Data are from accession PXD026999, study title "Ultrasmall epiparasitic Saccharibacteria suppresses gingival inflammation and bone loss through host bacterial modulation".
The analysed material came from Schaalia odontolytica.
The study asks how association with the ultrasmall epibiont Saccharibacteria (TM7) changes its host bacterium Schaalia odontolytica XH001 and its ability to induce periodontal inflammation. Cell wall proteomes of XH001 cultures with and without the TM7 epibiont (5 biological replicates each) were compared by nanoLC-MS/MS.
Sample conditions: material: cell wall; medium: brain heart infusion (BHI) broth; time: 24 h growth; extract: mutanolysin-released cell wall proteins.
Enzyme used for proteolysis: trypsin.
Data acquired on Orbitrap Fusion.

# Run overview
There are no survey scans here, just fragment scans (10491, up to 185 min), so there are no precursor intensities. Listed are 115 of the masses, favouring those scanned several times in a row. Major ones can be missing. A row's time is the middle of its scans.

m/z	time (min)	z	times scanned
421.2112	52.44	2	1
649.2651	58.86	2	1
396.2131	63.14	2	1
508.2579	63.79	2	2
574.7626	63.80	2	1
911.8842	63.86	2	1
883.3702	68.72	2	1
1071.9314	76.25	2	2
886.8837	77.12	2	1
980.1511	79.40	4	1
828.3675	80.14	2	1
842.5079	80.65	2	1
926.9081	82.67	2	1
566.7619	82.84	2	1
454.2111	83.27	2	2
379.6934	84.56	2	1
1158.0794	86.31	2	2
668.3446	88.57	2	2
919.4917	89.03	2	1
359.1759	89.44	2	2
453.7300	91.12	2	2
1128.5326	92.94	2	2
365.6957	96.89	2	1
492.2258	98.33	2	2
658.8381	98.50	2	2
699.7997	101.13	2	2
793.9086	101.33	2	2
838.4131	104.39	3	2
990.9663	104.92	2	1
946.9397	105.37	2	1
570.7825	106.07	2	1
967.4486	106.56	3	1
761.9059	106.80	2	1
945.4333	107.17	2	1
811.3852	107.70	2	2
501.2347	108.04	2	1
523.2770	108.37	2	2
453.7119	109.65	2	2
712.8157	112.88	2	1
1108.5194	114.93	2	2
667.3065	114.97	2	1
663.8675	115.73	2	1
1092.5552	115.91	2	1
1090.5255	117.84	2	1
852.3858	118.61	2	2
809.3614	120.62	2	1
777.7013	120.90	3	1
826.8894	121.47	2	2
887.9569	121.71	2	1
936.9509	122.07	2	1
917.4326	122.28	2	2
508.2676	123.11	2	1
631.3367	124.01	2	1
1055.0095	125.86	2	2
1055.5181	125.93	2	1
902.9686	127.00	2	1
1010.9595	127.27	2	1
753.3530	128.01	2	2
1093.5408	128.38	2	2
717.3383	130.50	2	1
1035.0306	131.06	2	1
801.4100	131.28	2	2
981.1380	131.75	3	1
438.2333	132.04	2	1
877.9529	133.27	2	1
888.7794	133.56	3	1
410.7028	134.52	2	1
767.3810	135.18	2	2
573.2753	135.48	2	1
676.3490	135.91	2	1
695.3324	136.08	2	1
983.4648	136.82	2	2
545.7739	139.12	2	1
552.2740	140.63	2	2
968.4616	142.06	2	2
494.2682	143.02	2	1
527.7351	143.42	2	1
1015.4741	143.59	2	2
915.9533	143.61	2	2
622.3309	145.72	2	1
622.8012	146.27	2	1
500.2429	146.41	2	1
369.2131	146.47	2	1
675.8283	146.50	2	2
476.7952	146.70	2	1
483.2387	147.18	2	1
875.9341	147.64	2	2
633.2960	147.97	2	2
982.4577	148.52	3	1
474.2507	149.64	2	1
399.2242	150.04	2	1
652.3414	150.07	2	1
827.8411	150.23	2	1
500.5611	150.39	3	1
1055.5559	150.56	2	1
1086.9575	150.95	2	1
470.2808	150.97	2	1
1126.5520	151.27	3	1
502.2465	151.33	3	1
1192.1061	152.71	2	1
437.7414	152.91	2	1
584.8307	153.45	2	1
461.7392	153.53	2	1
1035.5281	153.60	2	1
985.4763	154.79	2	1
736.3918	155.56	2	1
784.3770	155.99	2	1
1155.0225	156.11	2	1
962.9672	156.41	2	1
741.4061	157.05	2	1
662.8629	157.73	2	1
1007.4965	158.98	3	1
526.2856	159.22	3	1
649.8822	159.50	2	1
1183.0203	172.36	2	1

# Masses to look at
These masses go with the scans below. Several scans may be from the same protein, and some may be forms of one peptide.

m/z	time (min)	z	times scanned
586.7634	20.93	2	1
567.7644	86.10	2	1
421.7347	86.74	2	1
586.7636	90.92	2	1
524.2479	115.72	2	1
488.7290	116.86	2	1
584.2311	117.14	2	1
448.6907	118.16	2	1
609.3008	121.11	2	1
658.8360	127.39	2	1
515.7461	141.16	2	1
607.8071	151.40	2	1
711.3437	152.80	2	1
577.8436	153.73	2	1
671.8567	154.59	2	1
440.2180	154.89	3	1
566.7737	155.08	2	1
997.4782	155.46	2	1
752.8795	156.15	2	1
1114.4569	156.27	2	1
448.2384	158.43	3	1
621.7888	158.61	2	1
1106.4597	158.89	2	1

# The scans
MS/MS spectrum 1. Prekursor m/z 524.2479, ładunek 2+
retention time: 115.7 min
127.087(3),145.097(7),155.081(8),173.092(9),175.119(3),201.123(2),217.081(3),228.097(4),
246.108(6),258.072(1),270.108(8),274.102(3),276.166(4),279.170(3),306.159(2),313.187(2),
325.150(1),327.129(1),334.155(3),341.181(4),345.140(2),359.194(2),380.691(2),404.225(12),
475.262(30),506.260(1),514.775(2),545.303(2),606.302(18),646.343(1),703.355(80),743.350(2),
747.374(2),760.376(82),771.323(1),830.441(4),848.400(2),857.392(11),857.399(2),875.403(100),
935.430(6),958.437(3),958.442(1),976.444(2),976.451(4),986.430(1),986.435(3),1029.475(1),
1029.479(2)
Sequence: ATDGPMAQTR
ID confidence: 0.99
Alternative assignments: none
Protein: Elongation factor Tu (tuf, A0A0V8RY98)
Assignments: 875.40 y8, 760.38 y7, 703.36 y6, 475.26 y4, 606.30 y5, 404.23 y3, 857.39 y8-H2O, 173.09 b2, 270.11 b3-H2O, 155.08 b2-H2O, 145.10 a2, 976.45 y9, 276.17 y2, 274.10 internal TDG, 175.12 y1, 217.08 internal TD, 345.14 b4, 380.69 y7²⁺, 743.35 y7-NH3, 327.13 b4-H2O, 958.44 y9-H2O

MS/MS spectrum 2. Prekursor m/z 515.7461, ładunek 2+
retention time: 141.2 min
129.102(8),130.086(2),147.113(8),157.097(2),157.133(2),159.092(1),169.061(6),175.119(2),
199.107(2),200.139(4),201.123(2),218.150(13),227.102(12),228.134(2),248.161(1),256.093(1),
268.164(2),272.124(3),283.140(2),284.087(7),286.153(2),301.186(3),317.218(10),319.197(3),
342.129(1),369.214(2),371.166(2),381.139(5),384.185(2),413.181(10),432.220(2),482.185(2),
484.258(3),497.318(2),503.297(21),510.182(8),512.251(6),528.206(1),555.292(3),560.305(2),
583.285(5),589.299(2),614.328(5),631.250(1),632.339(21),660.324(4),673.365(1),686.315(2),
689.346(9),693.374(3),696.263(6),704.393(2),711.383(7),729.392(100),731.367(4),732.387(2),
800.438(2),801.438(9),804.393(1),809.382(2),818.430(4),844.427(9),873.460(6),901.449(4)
Sequence: EGDPEWVAK
ID confidence: 0.99
Alternative assignments: none
Protein: Elongation factor Tu (tuf, A0A0V8RY98)
Assignments: 729.39 y6, 503.30 y4, 632.34 y5, 218.15 y2, 227.10 internal PE, 413.18 internal PEW, 317.22 y3, 510.18 b5-H2O, 147.11 y1, 129.10 y1-H2O, 284.09 b3-H2O, 711.38 y6-H2O, 169.06 b2-H2O, 696.26 b6-H2O, 512.25 internal PEWV, 381.14 b4-H2O, 614.33 y5-H2O, 583.29 internal PEWVA, 901.45 y8, 200.14 y2-H2O, 130.09 y1-NH3, 199.11 internal PE-CO, 201.12 y2-NH3, 286.15 internal WV, 342.13 internal DPE, 528.21 internal DPEW, 159.09 immonium W

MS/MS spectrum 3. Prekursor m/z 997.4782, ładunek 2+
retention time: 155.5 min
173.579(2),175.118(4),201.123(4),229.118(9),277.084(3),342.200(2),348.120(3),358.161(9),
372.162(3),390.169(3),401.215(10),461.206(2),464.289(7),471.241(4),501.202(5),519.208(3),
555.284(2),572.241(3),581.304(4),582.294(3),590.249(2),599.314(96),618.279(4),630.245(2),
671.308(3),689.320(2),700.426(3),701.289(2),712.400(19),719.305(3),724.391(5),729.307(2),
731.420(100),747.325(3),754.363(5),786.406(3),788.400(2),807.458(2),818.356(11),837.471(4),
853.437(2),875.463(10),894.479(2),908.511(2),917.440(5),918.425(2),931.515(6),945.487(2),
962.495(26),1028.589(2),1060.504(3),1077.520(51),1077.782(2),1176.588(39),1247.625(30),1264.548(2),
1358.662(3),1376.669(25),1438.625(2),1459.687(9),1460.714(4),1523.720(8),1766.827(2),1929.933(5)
Sequence: VEELM[+15.9949]EAVDSYIPTPER
ID confidence: 0.99
Alternative assignments: none
Protein: Elongation factor Tu (tuf, A0A0V8RY98)
Assignments: 599.31 y5, 1077.52 y9, 1176.59 y10, 1247.63 y11, 962.50 y8, 1376.67 y12, 712.40 y6, 818.36 b7, 875.46 y7, 401.22 y3, 358.16 b3, 229.12 b2, 1523.72 y13, 917.44 b8, 754.36 b7-CH4SO, 581.30 y5-H2O, 471.24 b4, 201.12 a2, 618.28 b5, 175.12 y1, 390.17 internal ELM[+15.9949], 747.33 b6, 1358.66 y12-H2O, 519.21 internal EELM[+15.9949], 277.08 internal M[+15.9949]E, 582.29 y5-NH3, 348.12 internal M[+15.9949]EA, 1060.50 y9-NH3, 461.21 internal LM[+15.9949]EA, 729.31 b6-H2O, 1264.55 b11-H2O

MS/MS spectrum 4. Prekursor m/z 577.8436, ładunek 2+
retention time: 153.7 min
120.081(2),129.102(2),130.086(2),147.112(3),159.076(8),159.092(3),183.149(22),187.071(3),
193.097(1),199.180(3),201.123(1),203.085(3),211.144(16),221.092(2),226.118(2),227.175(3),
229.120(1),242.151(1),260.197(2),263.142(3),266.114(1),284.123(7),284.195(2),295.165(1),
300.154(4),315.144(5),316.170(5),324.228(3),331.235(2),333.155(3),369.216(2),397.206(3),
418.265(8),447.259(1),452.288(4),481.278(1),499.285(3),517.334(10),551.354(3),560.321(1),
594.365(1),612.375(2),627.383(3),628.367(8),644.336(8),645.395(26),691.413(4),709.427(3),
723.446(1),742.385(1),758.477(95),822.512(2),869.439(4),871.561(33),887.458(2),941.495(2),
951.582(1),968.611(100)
Sequence: DAPIIQVSALK
ID confidence: 0.99
Alternative assignments: none
Protein: Elongation factor Tu (tuf, A0A0V8RY98)
Assignments: 968.61 y9, 758.48 y7, 871.56 y8, 645.40 y6, 183.15 internal PI-CO, 211.14 internal PI, 517.33 y5, 418.27 y4, 159.08 a2, 628.37 y6-NH3, 284.12 b3, 452.29 internal PIIQ, 147.11 y1, 227.18 internal II, 187.07 b2, 324.23 internal PII, 199.18 internal II-CO, 551.35 internal PIIQV, 627.38 y6-H2O, 397.21 b4, 129.10 y1-H2O, 260.20 y2, 369.22 a4, 331.24 y3, 130.09 y1-NH3, 266.11 b3-H2O, 242.15 internal IQ, 951.58 y9-NH3

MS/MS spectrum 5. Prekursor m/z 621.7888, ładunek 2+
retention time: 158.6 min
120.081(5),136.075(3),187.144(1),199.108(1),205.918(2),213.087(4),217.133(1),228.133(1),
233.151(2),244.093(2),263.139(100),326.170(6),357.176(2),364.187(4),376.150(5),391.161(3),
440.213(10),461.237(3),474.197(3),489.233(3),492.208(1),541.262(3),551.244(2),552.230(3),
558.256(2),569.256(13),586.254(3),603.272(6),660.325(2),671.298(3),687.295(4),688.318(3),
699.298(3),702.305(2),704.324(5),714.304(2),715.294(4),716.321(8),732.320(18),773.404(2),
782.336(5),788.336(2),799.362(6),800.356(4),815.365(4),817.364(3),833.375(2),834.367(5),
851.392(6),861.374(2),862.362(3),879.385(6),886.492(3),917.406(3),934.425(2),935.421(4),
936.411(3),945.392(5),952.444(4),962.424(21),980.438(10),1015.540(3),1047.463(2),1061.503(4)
Sequence: YPDLNEFTPF
ID confidence: 0.99
Alternative assignments: none
Protein: Elongation factor Tu (tuf, A0A0V8RY98)
Assignments: 263.14 y2, 962.42 b8-H2O, 732.32 b6, 569.26 internal PDLNE, 440.21 internal PDLN, 980.44 b8, 716.32 internal PDLNEF, 603.27 b5, 879.39 b7, 851.39 a7, 326.17 internal PDL, 704.32 a6, 120.08 immonium F, 376.15 b3, 952.44 a8, 213.09 internal PD, 715.29 b6-NH3, 1061.50 y9-H2O, 364.19 y3, 862.36 b7-NH3, 391.16 internal NEF, 136.08 immonium Y, 489.23 b4, 586.25 b5-NH3, 461.24 a4, 244.09 internal NE, 357.18 internal LNE, 714.30 b6-H2O, 861.37 b7-H2O, 228.13 internal LN, 199.11 internal TP, 492.21 internal NEFT

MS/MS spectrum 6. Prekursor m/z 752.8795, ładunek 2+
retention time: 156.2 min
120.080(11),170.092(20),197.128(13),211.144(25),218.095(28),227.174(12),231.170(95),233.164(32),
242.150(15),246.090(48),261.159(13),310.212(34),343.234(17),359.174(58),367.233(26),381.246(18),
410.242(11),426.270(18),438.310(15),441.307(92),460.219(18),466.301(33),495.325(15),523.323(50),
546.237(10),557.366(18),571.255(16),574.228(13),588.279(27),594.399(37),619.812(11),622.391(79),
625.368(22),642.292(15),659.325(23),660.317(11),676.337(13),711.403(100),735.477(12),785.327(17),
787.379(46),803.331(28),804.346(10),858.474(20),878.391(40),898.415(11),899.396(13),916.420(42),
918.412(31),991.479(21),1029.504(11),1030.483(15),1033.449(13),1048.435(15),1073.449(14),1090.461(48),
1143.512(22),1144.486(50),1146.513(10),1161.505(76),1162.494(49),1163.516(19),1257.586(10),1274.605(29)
Sequence: NMITGAAQMDGAILV
ID confidence: 0.99
Alternative assignments: none
Protein: Elongation factor Tu (tuf, A0A0V8RY98)
Assignments: 231.17 y2, 1161.51 b12, 359.17 b3, 1144.49 b12-NH3, 246.09 b2, 1090.46 b11, 787.38 b8, 918.41 b9, 1274.61 b13, 218.10 a2, 588.28 b6, 659.33 b7, 1143.51 b12-H2O, 460.22 b4, 571.26 b6-NH3, 242.15 internal GAI, 642.29 b7-NH3, 1073.45 b11-NH3, 1033.45 b10

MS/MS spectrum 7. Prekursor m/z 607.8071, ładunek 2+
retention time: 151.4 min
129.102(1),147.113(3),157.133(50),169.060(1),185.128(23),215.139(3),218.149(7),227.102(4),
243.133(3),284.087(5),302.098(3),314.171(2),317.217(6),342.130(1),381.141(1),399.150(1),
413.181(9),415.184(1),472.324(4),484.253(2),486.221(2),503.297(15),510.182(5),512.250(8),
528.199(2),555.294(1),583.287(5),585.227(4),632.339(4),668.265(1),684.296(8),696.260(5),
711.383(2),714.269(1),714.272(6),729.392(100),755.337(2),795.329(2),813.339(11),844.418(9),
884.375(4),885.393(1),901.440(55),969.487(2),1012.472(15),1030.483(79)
Relative to scan 2, this peptide measures about 184.12 Da heavier. Shared peaks include scan 2's y1, y2, y3, y4, y5, y6 and y8.
Sequence: ALEGDPEWVAK
ID confidence: 0.99
Alternative assignments: none
Protein: Elongation factor Tu (tuf, A0A0V8RY98)
Assignments: 729.39 y6, 1030.48 y9, 901.44 y8, 157.13 a2, 185.13 b2, 1012.47 y9-H2O, 503.30 y4, 844.42 y7, 413.18 internal PEW, 512.25 internal PEWV, 218.15 y2, 317.22 y3, 583.29 internal PEWVA, 284.09 internal EGD-H2O, 227.10 internal PE, 632.34 y5, 243.13 internal LE, 215.14 internal LE-CO, 302.10 internal EGD, 147.11 y1, 711.38 y6-H2O, 314.17 b3, 486.22 b5, 415.18 internal LEGD, 399.15 internal EGDP, 129.10 y1-H2O, 342.13 internal DPE

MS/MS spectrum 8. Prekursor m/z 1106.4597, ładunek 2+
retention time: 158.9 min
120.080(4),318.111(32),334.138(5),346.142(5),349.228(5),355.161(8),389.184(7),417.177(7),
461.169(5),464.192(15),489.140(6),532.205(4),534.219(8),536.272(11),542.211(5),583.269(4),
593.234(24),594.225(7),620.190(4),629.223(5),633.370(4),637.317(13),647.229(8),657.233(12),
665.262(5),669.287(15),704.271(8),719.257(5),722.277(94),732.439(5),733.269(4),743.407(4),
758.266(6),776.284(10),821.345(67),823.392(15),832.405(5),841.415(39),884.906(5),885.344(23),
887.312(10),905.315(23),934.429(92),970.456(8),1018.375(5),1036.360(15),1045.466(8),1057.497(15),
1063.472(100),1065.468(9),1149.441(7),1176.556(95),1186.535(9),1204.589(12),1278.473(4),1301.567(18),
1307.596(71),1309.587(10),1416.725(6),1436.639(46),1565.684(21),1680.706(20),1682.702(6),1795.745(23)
Sequence: ADMVDDEEMLELVEEEC[+57.0215]R
ID confidence: 0.99
Alternative assignments: none
Protein: Elongation factor Tu (tuf, A0A0V8RY98)
Assignments: 1063.47 y8, 1176.56 y9, 722.28 y5, 934.43 y7, 1307.60 y10, 821.35 y6, 1436.64 y11, 318.11 b3, 593.23 y4, 905.32 b8, 1795.75 y14, 1565.68 y12, 1680.71 y13, 464.19 y3, 1036.36 b9, 887.31 b8-H2O, 1045.47 y8-H2O, 647.23 b6, 704.27 y5-H2O, 417.18 b4, 1149.44 b10, 389.18 a4, 758.27 b7-H2O, 346.14 internal DMV, 629.22 b6-H2O, 461.17 internal DMVD, 532.21 b5

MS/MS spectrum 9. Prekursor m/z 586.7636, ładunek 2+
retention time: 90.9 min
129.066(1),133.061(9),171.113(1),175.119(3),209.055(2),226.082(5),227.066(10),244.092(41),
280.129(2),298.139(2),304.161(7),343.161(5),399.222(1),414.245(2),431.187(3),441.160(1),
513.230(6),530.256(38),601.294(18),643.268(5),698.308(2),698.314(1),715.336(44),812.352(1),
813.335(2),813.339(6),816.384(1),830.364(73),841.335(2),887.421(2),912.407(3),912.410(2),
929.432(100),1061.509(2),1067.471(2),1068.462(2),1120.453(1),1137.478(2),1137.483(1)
Sequence: DQVDNAPEER
ID confidence: 0.99
Alternative assignments: none
Protein: Elongation factor Tu (tuf, A0A0V8RY98)
Assignments: 929.43 y8, 830.36 y7, 715.34 y6, 244.09 b2, 530.26 y4, 601.29 y5, 227.07 b2-NH3, 304.16 y2, 813.34 y7-NH3, 513.23 y4-NH3, 343.16 b3, 643.27 b6, 226.08 b2-H2O, 175.12 y1, 912.41 y8-NH3, 298.14 internal APE, 698.31 y6-NH3, 280.13 internal APE-H2O, 441.16 b4-NH3, 812.35 y7-H2O

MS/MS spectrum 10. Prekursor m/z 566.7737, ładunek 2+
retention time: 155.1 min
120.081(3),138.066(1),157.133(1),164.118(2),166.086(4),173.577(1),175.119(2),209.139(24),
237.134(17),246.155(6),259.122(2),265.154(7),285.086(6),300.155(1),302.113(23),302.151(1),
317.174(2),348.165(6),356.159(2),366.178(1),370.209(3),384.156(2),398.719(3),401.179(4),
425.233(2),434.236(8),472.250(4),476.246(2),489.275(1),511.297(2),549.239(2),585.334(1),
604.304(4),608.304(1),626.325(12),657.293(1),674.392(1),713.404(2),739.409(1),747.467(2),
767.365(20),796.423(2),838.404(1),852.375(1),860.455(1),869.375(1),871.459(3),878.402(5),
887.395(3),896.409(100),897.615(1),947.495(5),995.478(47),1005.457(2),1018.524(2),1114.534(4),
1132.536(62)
Sequence: HVEYQTEAR
ID confidence: 0.99
Alternative assignments: none
Protein: Elongation factor Tu (tuf, A0A0V8RY98)
Assignments: 896.41 y7, 1132.54 precursor, 995.48 y8, 209.14 a2, 767.37 y6, 237.13 b2, 246.16 y2, 348.17 b3-H2O, 878.40 y7-H2O, 604.30 y5, 887.40 b7, 175.12 y1, 476.25 y4, 366.18 b3, 657.29 b5, 869.38 b7-H2O

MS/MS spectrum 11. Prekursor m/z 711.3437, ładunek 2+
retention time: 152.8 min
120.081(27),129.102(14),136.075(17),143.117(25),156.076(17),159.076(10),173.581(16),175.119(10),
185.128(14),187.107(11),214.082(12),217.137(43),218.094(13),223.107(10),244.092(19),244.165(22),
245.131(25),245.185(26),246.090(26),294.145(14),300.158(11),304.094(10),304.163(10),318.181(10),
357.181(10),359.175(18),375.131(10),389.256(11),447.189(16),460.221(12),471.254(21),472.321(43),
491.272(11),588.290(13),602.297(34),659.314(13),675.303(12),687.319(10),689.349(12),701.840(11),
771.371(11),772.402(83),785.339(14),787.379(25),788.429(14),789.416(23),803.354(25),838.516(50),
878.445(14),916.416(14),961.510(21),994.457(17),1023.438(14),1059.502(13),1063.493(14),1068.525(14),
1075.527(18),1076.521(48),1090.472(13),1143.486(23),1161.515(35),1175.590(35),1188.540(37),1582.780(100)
Against scan 6, the neutral mass is about 83.07 Da lighter. Recurring here: that scan's b2, b3, b4, b6, b7 and b8.
Sequence: NMITGAAQM[+15.9949]DGAIL
ID confidence: 0.80
Alternative assignments: none of these 0.20
Protein: Elongation factor Tu (tuf, A0A0V8RY98), if the peptide is right
Assignments: 246.09 b2, 245.19 y2, 787.38 b8, 359.18 b3, 1063.49 y11, 588.29 b6, 659.31 b7, 218.09 a2, 460.22 b4

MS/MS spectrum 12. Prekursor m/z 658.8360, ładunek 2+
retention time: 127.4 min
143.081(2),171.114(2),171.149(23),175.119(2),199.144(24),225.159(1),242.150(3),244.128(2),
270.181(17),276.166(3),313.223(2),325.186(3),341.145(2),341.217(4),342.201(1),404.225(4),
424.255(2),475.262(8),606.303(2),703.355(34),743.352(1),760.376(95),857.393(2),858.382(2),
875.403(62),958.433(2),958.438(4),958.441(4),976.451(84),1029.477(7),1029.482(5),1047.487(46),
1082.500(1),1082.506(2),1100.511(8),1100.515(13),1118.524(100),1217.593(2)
Compared with scan 1, this peptide measures about 269.18 Da heavier. Shared peaks include scan 1's y2, y3, y4, y5, y6, y7, y8 and y9.
Sequence: VVAATDGPMAQTR
ID confidence: 0.99
Alternative assignments: none
Protein: Elongation factor Tu (tuf, A0A0V8RY98)
Assignments: 1118.52 y11, 760.38 y7, 976.45 y9, 875.40 y8, 1047.49 y10, 703.36 y6, 199.14 b2, 171.15 a2, 270.18 b3, 1100.52 y11-H2O, 475.26 y4, 1029.48 y10-H2O, 341.22 b4, 958.44 y9-H2O, 404.23 y3, 242.15 internal VAA, 276.17 y2, 313.22 a4, 143.08 internal AA, 858.38 y8-NH3, 244.13 internal AAT, 175.12 y1, 606.30 y5, 1217.59 y12, 171.11 internal VA, 424.26 b5-H2O, 857.39 y8-H2O, 743.35 y7-NH3

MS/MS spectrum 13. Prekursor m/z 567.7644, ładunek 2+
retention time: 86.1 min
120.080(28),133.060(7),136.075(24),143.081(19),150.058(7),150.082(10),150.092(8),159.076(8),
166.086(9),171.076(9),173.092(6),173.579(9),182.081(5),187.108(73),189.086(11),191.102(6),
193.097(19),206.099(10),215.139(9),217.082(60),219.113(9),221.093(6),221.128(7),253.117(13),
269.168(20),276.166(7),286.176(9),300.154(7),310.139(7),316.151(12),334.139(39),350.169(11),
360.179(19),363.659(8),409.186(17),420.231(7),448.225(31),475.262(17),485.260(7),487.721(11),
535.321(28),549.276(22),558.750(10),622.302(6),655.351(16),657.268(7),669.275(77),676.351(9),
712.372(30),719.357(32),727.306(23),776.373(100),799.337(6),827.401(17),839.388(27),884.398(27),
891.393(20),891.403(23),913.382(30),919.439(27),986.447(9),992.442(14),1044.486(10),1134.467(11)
Sequence: AATDGPM[+15.9949]AQTR
ID confidence: 0.99
Alternative assignments: none
Protein: Elongation factor Tu (tuf, A0A0V8RY98)
Assignments: 776.37 y7, 719.36 y6, 712.37 y7-CH4SO, 891.40 y8, 360.18 y6²⁺, 143.08 b2, 827.40 y8-CH4SO, 475.26 y4, 655.35 y6-CH4SO, 992.44 y9, 487.72 y9-H2O²⁺, 558.75 precursor-H2O²⁺, 276.17 y2, 622.30 y5

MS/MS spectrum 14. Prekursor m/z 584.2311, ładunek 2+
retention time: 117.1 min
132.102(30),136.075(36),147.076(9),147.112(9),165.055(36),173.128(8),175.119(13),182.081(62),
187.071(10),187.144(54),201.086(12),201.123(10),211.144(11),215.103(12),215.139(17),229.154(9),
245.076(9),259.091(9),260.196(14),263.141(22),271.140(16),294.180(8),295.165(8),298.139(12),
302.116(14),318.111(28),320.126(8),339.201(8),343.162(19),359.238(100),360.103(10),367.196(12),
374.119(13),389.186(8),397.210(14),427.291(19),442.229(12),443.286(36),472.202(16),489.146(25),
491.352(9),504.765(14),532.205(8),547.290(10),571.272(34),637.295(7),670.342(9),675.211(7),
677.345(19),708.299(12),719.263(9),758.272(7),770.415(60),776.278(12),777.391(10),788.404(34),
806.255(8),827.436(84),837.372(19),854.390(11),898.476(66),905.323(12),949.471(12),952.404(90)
Against scan 8, the neutral mass is about 1044.46 Da lighter. Shared peaks include scan 8's b3, b5 and b8. Moved by the same mass: scan 8's y9 to 132.10 (y1 here), y10 to 263.14 (y2 here).
Sequence: ADMVDDEEML
ID confidence: 0.85
Alternative assignments: none of these 0.15
Protein: Elongation factor Tu (tuf, A0A0V8RY98)
Assignments: 132.10 y1, 318.11 b3, 263.14 y2, 905.32 b8, 776.28 b7, 187.07 b2, 532.21 b5, 758.27 b7-H2O

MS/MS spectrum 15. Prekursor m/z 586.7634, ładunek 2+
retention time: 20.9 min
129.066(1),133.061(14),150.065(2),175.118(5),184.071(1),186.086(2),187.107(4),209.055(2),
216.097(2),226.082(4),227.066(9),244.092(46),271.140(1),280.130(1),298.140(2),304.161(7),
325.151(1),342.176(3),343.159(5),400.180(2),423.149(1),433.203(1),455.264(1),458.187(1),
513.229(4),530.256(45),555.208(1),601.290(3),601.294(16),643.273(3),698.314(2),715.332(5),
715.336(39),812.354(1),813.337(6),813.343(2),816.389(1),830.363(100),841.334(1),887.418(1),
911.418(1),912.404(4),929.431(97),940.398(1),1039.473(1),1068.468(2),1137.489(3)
Same precursor as scan 9, but 70 min earlier. Shared peaks include scan 9's b6, y1, y2, y4, y5, y6, y7 and y8.
Sequence: DQVDNAPEER
ID confidence: 0.99
Alternative assignments: none
Protein: Elongation factor Tu (tuf, A0A0V8RY98)
Assignments: 830.36 y7, 929.43 y8, 244.09 b2, 530.26 y4, 715.34 y6, 601.29 y5, 227.07 b2-NH3, 304.16 y2, 813.34 y7-NH3, 343.16 b3, 175.12 y1, 226.08 b2-H2O, 513.23 y4-NH3, 912.40 y8-NH3, 643.27 b6, 698.31 y6-NH3, 216.10 a2, 400.18 internal VDNA, 298.14 internal APE, 186.09 internal NA, 1039.47 y9-H2O, 280.13 internal APE-H2O, 812.35 y7-H2O, 555.21 b5-NH3, 433.20 y3, 911.42 y8-H2O, 458.19 b4, 325.15 b3-H2O

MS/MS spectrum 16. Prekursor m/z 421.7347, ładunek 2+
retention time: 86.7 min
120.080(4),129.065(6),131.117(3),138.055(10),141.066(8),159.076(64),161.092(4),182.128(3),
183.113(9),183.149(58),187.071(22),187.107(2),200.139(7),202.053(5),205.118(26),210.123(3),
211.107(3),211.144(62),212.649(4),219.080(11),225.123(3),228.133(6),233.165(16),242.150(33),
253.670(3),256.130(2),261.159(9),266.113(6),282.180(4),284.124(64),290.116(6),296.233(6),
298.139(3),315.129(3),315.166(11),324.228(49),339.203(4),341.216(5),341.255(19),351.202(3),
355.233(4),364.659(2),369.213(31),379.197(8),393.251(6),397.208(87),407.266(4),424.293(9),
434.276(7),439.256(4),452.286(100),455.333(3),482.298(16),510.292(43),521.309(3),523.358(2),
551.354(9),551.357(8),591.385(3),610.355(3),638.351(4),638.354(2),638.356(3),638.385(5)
Relative to scan 4, this peptide measures about 312.22 Da lighter. Shared peaks include that scan's b2, b3 and b4. Shifted by that mass: scan 4's y5 to 205.12 (y2 here).
Sequence: DAPIIQVS
ID confidence: 0.95
Alternative assignments: none
Protein: Elongation factor Tu (tuf, A0A0V8RY98)
Assignments: 452.29 internal PIIQ, 397.21 b4, 284.12 b3, 159.08 a2, 324.23 internal PII, 510.29 b5, 369.21 a4, 205.12 y2, 187.07 b2, 482.30 a5, 315.17 y3-H2O, 551.35 internal PIIQV, 379.20 b4-H2O, 266.11 b3-H2O, 638.39 y6-H2O, 341.22 internal IQV, 638.35 b6, 355.23 internal IIQ, 282.18 internal API, 610.36 a6, 256.13 a3, 187.11 y2-H2O

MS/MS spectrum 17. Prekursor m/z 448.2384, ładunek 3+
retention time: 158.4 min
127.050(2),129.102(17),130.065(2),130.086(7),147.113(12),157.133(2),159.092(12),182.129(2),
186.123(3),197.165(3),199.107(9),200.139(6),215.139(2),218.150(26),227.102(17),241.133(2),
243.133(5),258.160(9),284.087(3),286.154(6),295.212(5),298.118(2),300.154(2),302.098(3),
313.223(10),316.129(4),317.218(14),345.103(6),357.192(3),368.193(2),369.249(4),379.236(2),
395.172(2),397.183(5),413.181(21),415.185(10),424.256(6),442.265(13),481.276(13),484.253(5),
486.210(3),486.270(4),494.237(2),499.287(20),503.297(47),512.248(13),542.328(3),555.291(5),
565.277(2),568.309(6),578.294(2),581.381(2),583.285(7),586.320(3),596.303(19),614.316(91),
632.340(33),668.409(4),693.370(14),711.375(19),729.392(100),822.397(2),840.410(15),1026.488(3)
Against scan 7, this peptide measures about 128.09 Da heavier. Recurring here: that scan's y1, y2, y3, y4, y5 and y6. Moved by the same mass: that scan's b2 to 313.22 (b3 here), b3 to 442.27 (b4 here), b5 to 614.32 (b6 here).
Sequence: KALEGDPEWVAK
ID confidence: 0.99
Alternative assignments: none
Protein: Elongation factor Tu (tuf, A0A0V8RY98)
Assignments: 729.39 y6, 614.32 b6, 503.30 y4, 632.34 y5, 218.15 y2, 413.18 internal PEW, 499.29 b5, 596.30 b6-H2O, 129.10 y1-H2O, 227.10 internal PE, 840.41 b8, 317.22 y3, 481.28 b5-H2O, 442.27 b4, 512.25 internal PEWV, 147.11 y1, 159.09 immonium W, 313.22 b3, 415.19 internal LEGD, 258.16 internal WV-CO, 199.11 internal PE-CO, 130.09 y1-NH3, 583.29 internal PEWVA, 286.15 internal WV, 424.26 b4-H2O, 200.14 b2, 243.13 internal LE, 295.21 b3-H2O, 486.27 y4-NH3, 316.13 internal EW, 357.19 internal WVA, 1026.49 b9, 284.09 internal EGD-H2O, 586.32 a6, 302.10 internal EGD, 822.40 b8-H2O, 215.14 internal LE-CO, 300.15 internal LEG, 182.13 b2-H2O, 298.12 internal EW-H2O, 395.17 internal PEW-H2O

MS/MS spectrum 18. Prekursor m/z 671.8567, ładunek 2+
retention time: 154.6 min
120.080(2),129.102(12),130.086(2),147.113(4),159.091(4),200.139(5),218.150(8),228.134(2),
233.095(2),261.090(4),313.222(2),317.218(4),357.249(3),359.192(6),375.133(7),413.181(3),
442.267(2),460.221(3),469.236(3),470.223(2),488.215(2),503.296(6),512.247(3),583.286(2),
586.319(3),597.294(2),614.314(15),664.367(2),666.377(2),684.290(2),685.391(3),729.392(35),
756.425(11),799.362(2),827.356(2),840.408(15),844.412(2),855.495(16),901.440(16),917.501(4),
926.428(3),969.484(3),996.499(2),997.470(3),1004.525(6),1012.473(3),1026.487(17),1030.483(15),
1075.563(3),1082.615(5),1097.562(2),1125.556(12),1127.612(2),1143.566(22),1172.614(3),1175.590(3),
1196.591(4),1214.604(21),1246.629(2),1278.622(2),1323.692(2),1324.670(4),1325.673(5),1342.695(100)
The same neutral mass as scan 17, at another charge, but 4 min earlier. Shared peaks include scan 17's b6, b8, b9, y1, y2, y3, y4 and y6.
Sequence: KALEGDPEWVAK
ID confidence: 0.99
Alternative assignments: none
Protein: Elongation factor Tu (tuf, A0A0V8RY98)
Assignments: 1342.70 precursor, 729.39 y6, 1143.57 y10, 1214.60 y11, 1026.49 b9, 901.44 y8, 614.31 b6, 840.41 b8, 1030.48 y9, 1125.56 b10, 129.10 y1-H2O, 218.15 y2, 503.30 y4, 200.14 b2, 147.11 y1, 159.09 immonium W, 1196.59 b11, 317.22 y3, 512.25 internal PEWV, 413.18 internal PEW, 586.32 a6, 1012.47 y9-H2O, 583.29 internal PEWVA, 313.22 b3, 442.27 b4, 844.41 y7, 130.09 y1-NH3, 1097.56 a10

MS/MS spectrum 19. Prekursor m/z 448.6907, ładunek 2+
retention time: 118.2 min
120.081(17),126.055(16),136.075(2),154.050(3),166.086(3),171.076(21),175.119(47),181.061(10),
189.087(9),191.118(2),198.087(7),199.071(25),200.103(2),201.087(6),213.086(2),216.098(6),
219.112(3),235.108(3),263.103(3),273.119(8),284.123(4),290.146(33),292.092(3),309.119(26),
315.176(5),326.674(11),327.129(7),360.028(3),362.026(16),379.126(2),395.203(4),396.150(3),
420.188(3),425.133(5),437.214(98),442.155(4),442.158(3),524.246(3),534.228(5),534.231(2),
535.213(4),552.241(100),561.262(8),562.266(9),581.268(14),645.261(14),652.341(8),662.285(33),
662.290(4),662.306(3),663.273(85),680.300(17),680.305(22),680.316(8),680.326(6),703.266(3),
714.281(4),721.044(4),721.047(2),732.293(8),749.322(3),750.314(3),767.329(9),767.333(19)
Sequence: ESQDFDR
ID confidence: 0.99
Alternative assignments: none
Protein: Elongation factor Tu (tuf, A0A0V8RY98)
Assignments: 552.24 y4, 437.21 y3, 663.27 y5-NH3, 175.12 y1, 290.15 y2, 199.07 b2-H2O, 767.33 y6, 680.30 y5, 120.08 immonium F, 189.09 a2, 273.12 y2-NH3, 327.13 b3-H2O, 198.09 internal SQ-H2O, 216.10 internal SQ, 535.21 y4-NH3, 662.29 y5-H2O, 263.10 internal DF, 749.32 y6-H2O, 442.16 b4-H2O, 420.19 y3-NH3, 235.11 internal DF-CO, 534.23 y4-H2O

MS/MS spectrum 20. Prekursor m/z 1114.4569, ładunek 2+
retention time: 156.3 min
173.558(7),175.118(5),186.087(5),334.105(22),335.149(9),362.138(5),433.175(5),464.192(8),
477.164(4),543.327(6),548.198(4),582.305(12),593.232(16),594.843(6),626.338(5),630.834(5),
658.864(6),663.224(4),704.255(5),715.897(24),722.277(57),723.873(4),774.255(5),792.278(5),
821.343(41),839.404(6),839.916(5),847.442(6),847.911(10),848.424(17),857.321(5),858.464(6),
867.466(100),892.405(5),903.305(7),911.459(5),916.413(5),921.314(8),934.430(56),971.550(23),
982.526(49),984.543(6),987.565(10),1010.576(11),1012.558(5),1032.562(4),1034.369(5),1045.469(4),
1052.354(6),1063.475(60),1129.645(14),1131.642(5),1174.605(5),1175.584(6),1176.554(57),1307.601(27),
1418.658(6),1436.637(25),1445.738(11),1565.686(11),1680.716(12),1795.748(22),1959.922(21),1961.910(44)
Sequence: SDMVDDEEMLELVEEEC[+57.0215]R
ID confidence: 0.85
Alternative assignments: none of these 0.15
Assignments: 1063.48 y8, 722.28 y5, 1176.55 y9, 934.43 y7, 821.34 y6, 1307.60 y10, 1436.64 y11, 334.11 b3, 1795.75 y14, 593.23 y4, 1680.72 y13, 1565.69 y12, 335.15 y2, 921.31 b8, 464.19 y3, 903.31 b8-H2O, 1052.35 b9, 175.12 y1, 792.28 b7, 433.18 b4, 774.26 b7-H2O, 704.26 y5-H2O, 916.41 y7-H2O, 1045.47 y8-H2O, 548.20 b5, 663.22 b6

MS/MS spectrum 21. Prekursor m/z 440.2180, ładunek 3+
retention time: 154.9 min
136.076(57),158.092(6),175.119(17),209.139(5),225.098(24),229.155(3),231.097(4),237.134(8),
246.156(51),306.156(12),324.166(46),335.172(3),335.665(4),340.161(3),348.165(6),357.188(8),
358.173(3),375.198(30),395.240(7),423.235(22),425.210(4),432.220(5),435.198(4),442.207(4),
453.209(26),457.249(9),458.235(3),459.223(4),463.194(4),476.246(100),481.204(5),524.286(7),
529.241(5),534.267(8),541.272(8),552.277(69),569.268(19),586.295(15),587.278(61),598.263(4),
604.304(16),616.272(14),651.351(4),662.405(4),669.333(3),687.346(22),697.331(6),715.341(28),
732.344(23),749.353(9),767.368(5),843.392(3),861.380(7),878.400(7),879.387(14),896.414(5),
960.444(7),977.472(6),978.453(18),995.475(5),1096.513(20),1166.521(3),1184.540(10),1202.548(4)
Compared with scan 10, the neutral mass is about 186.10 Da heavier. Recurring here: scan 10's y1, y2, y4, y5, y6, y7 and y8. Moved by the same mass: that scan's b2 to 423.24 (b4 here), b3 to 552.28 (b5 here), b5 to 843.39 (b7 here).
Sequence: VSHVEYQTEAR
ID confidence: 0.99
Alternative assignments: none
Protein: Elongation factor Tu (tuf, A0A0V8RY98)
Assignments: 476.25 y4, 552.28 b5, 587.28 y5-NH3, 136.08 immonium Y, 246.16 y2, 324.17 b3, 375.20 y3, 715.34 b6, 453.21 internal SHVE, 225.10 internal SH, 423.24 b4, 687.35 a6, 978.45 y8-NH3, 175.12 y1, 604.30 y5, 586.30 y5-H2O, 879.39 y7-NH3, 306.16 b3-H2O, 749.35 y6-H2O, 237.13 internal HV, 357.19 y3-H2O, 534.27 b5-H2O, 395.24 a4, 878.40 y7-H2O, 524.29 a5, 977.47 y8-H2O, 158.09 y1-NH3, 697.33 b6-H2O, 209.14 internal HV-CO, 896.41 y7, 767.37 y6, 995.48 y8, 529.24 internal HVEY, 1202.55 y10-NH3, 231.10 internal TE, 459.22 y4-NH3, 458.24 y4-H2O, 843.39 b7, 358.17 b6²⁺

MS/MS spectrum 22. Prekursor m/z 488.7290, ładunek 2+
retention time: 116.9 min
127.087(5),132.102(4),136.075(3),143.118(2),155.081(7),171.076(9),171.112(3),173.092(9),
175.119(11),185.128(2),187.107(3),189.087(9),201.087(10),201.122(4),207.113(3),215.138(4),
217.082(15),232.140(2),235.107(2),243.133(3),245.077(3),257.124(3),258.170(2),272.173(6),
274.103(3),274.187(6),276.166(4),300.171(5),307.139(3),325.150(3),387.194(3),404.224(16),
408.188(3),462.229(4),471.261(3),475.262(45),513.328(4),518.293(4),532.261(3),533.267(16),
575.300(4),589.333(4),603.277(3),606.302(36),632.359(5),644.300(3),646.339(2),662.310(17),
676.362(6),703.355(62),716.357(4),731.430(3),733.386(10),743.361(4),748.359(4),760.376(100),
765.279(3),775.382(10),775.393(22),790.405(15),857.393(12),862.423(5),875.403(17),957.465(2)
Compared with scan 1, the neutral mass is about 71.04 Da lighter. Shared peaks include that scan's y1, y2, y3, y4, y5, y6, y7 and y8. Shifted by that mass: scan 1's b4 to 274.10 (b3 here).
Sequence: TDGPMAQTR
ID confidence: 0.99
Alternative assignments: none
Protein: Elongation factor Tu (tuf, A0A0V8RY98)
Assignments: 760.38 y7, 703.36 y6, 475.26 y4, 606.30 y5, 875.40 y8, 404.22 y3, 217.08 b2, 857.39 y8-H2O, 175.12 y1, 189.09 a2, 155.08 internal GP, 127.09 internal GP-CO, 276.17 y2, 274.10 b3, 387.19 y3-NH3

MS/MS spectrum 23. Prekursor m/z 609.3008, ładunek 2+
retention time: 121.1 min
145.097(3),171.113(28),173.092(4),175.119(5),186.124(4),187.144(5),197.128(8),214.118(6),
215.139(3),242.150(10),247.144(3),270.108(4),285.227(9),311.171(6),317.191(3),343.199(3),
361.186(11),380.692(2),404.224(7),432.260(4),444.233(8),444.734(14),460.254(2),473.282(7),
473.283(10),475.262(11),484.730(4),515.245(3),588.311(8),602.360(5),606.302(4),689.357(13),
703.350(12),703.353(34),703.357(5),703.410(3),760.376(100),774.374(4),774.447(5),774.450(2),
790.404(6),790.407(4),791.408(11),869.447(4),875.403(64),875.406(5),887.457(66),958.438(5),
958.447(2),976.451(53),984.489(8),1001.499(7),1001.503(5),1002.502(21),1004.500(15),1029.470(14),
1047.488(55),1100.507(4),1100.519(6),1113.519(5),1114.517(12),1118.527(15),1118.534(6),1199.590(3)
Relative to scan 12, the neutral mass is about 99.07 Da lighter. Shared peaks include scan 12's y4, y5, y6, y7, y8, y9, y10 and y11. Moved by the same mass: that scan's b3 to 171.11 (b2 here), b4 to 242.15 (b3 here).
Sequence: VAATDGPMAQTR
ID confidence: 0.99
Alternative assignments: none
Protein: Elongation factor Tu (tuf, A0A0V8RY98)
Assignments: 760.38 y7, 875.40 y8, 1047.49 y10, 976.45 y9, 171.11 b2, 1118.53 y11, 1029.47 y10-H2O, 475.26 y4, 242.15 b3, 404.22 y3, 1100.52 y11-H2O, 175.12 y1, 703.36 y6, 958.44 y9-H2O, 606.30 y5, 173.09 internal AT, 270.11 internal DGP, 145.10 internal AT-CO, 515.25 b6, 343.20 b4, 380.69 y7²⁺

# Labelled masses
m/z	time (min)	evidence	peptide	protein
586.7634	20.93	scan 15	DQVDNAPEER	tuf
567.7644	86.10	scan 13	AATDGPM[+15.9949]AQTR	tuf
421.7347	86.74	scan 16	DAPIIQVS	tuf
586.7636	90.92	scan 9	DQVDNAPEER	tuf
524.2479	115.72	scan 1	ATDGPMAQTR	tuf
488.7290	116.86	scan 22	TDGPMAQTR	tuf
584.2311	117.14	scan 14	ADMVDDEEML	tuf
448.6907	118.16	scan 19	ESQDFDR	tuf
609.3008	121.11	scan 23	VAATDGPMAQTR	tuf
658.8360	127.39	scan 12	VVAATDGPMAQTR	tuf
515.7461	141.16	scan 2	EGDPEWVAK	tuf
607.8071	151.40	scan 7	ALEGDPEWVAK	tuf
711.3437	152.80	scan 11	NMITGAAQM[+15.9949]DGAIL (uncertain)	tuf, if the peptide is right
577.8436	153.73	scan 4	DAPIIQVSALK	tuf
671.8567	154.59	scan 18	KALEGDPEWVAK	tuf
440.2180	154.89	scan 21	VSHVEYQTEAR	tuf
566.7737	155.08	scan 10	HVEYQTEAR	tuf
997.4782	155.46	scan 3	VEELM[+15.9949]EAVDSYIPTPER	tuf
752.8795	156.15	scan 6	NMITGAAQMDGAILV	tuf
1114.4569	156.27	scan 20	SDMVDDEEMLELVEEEC[+57.0215]R	-
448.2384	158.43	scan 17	KALEGDPEWVAK	tuf
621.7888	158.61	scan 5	YPDLNEFTPF	tuf
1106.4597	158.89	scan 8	ADMVDDEEMLELVEEEC[+57.0215]R	tuf

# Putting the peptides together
- Scans 1, 2, 3, 4, 5, 6, 7, 8, 9, 10, 12, 13, 14, 15, 16, 17, 18, 19, 21, 22 and 23: 19 peptides of Elongation factor Tu (tuf, A0A0V8RY98). These scans cover residues 40-59, 67-77, 93-119, 140-157 and 161-206 of its 395 residues. Scan 11 may belong here too.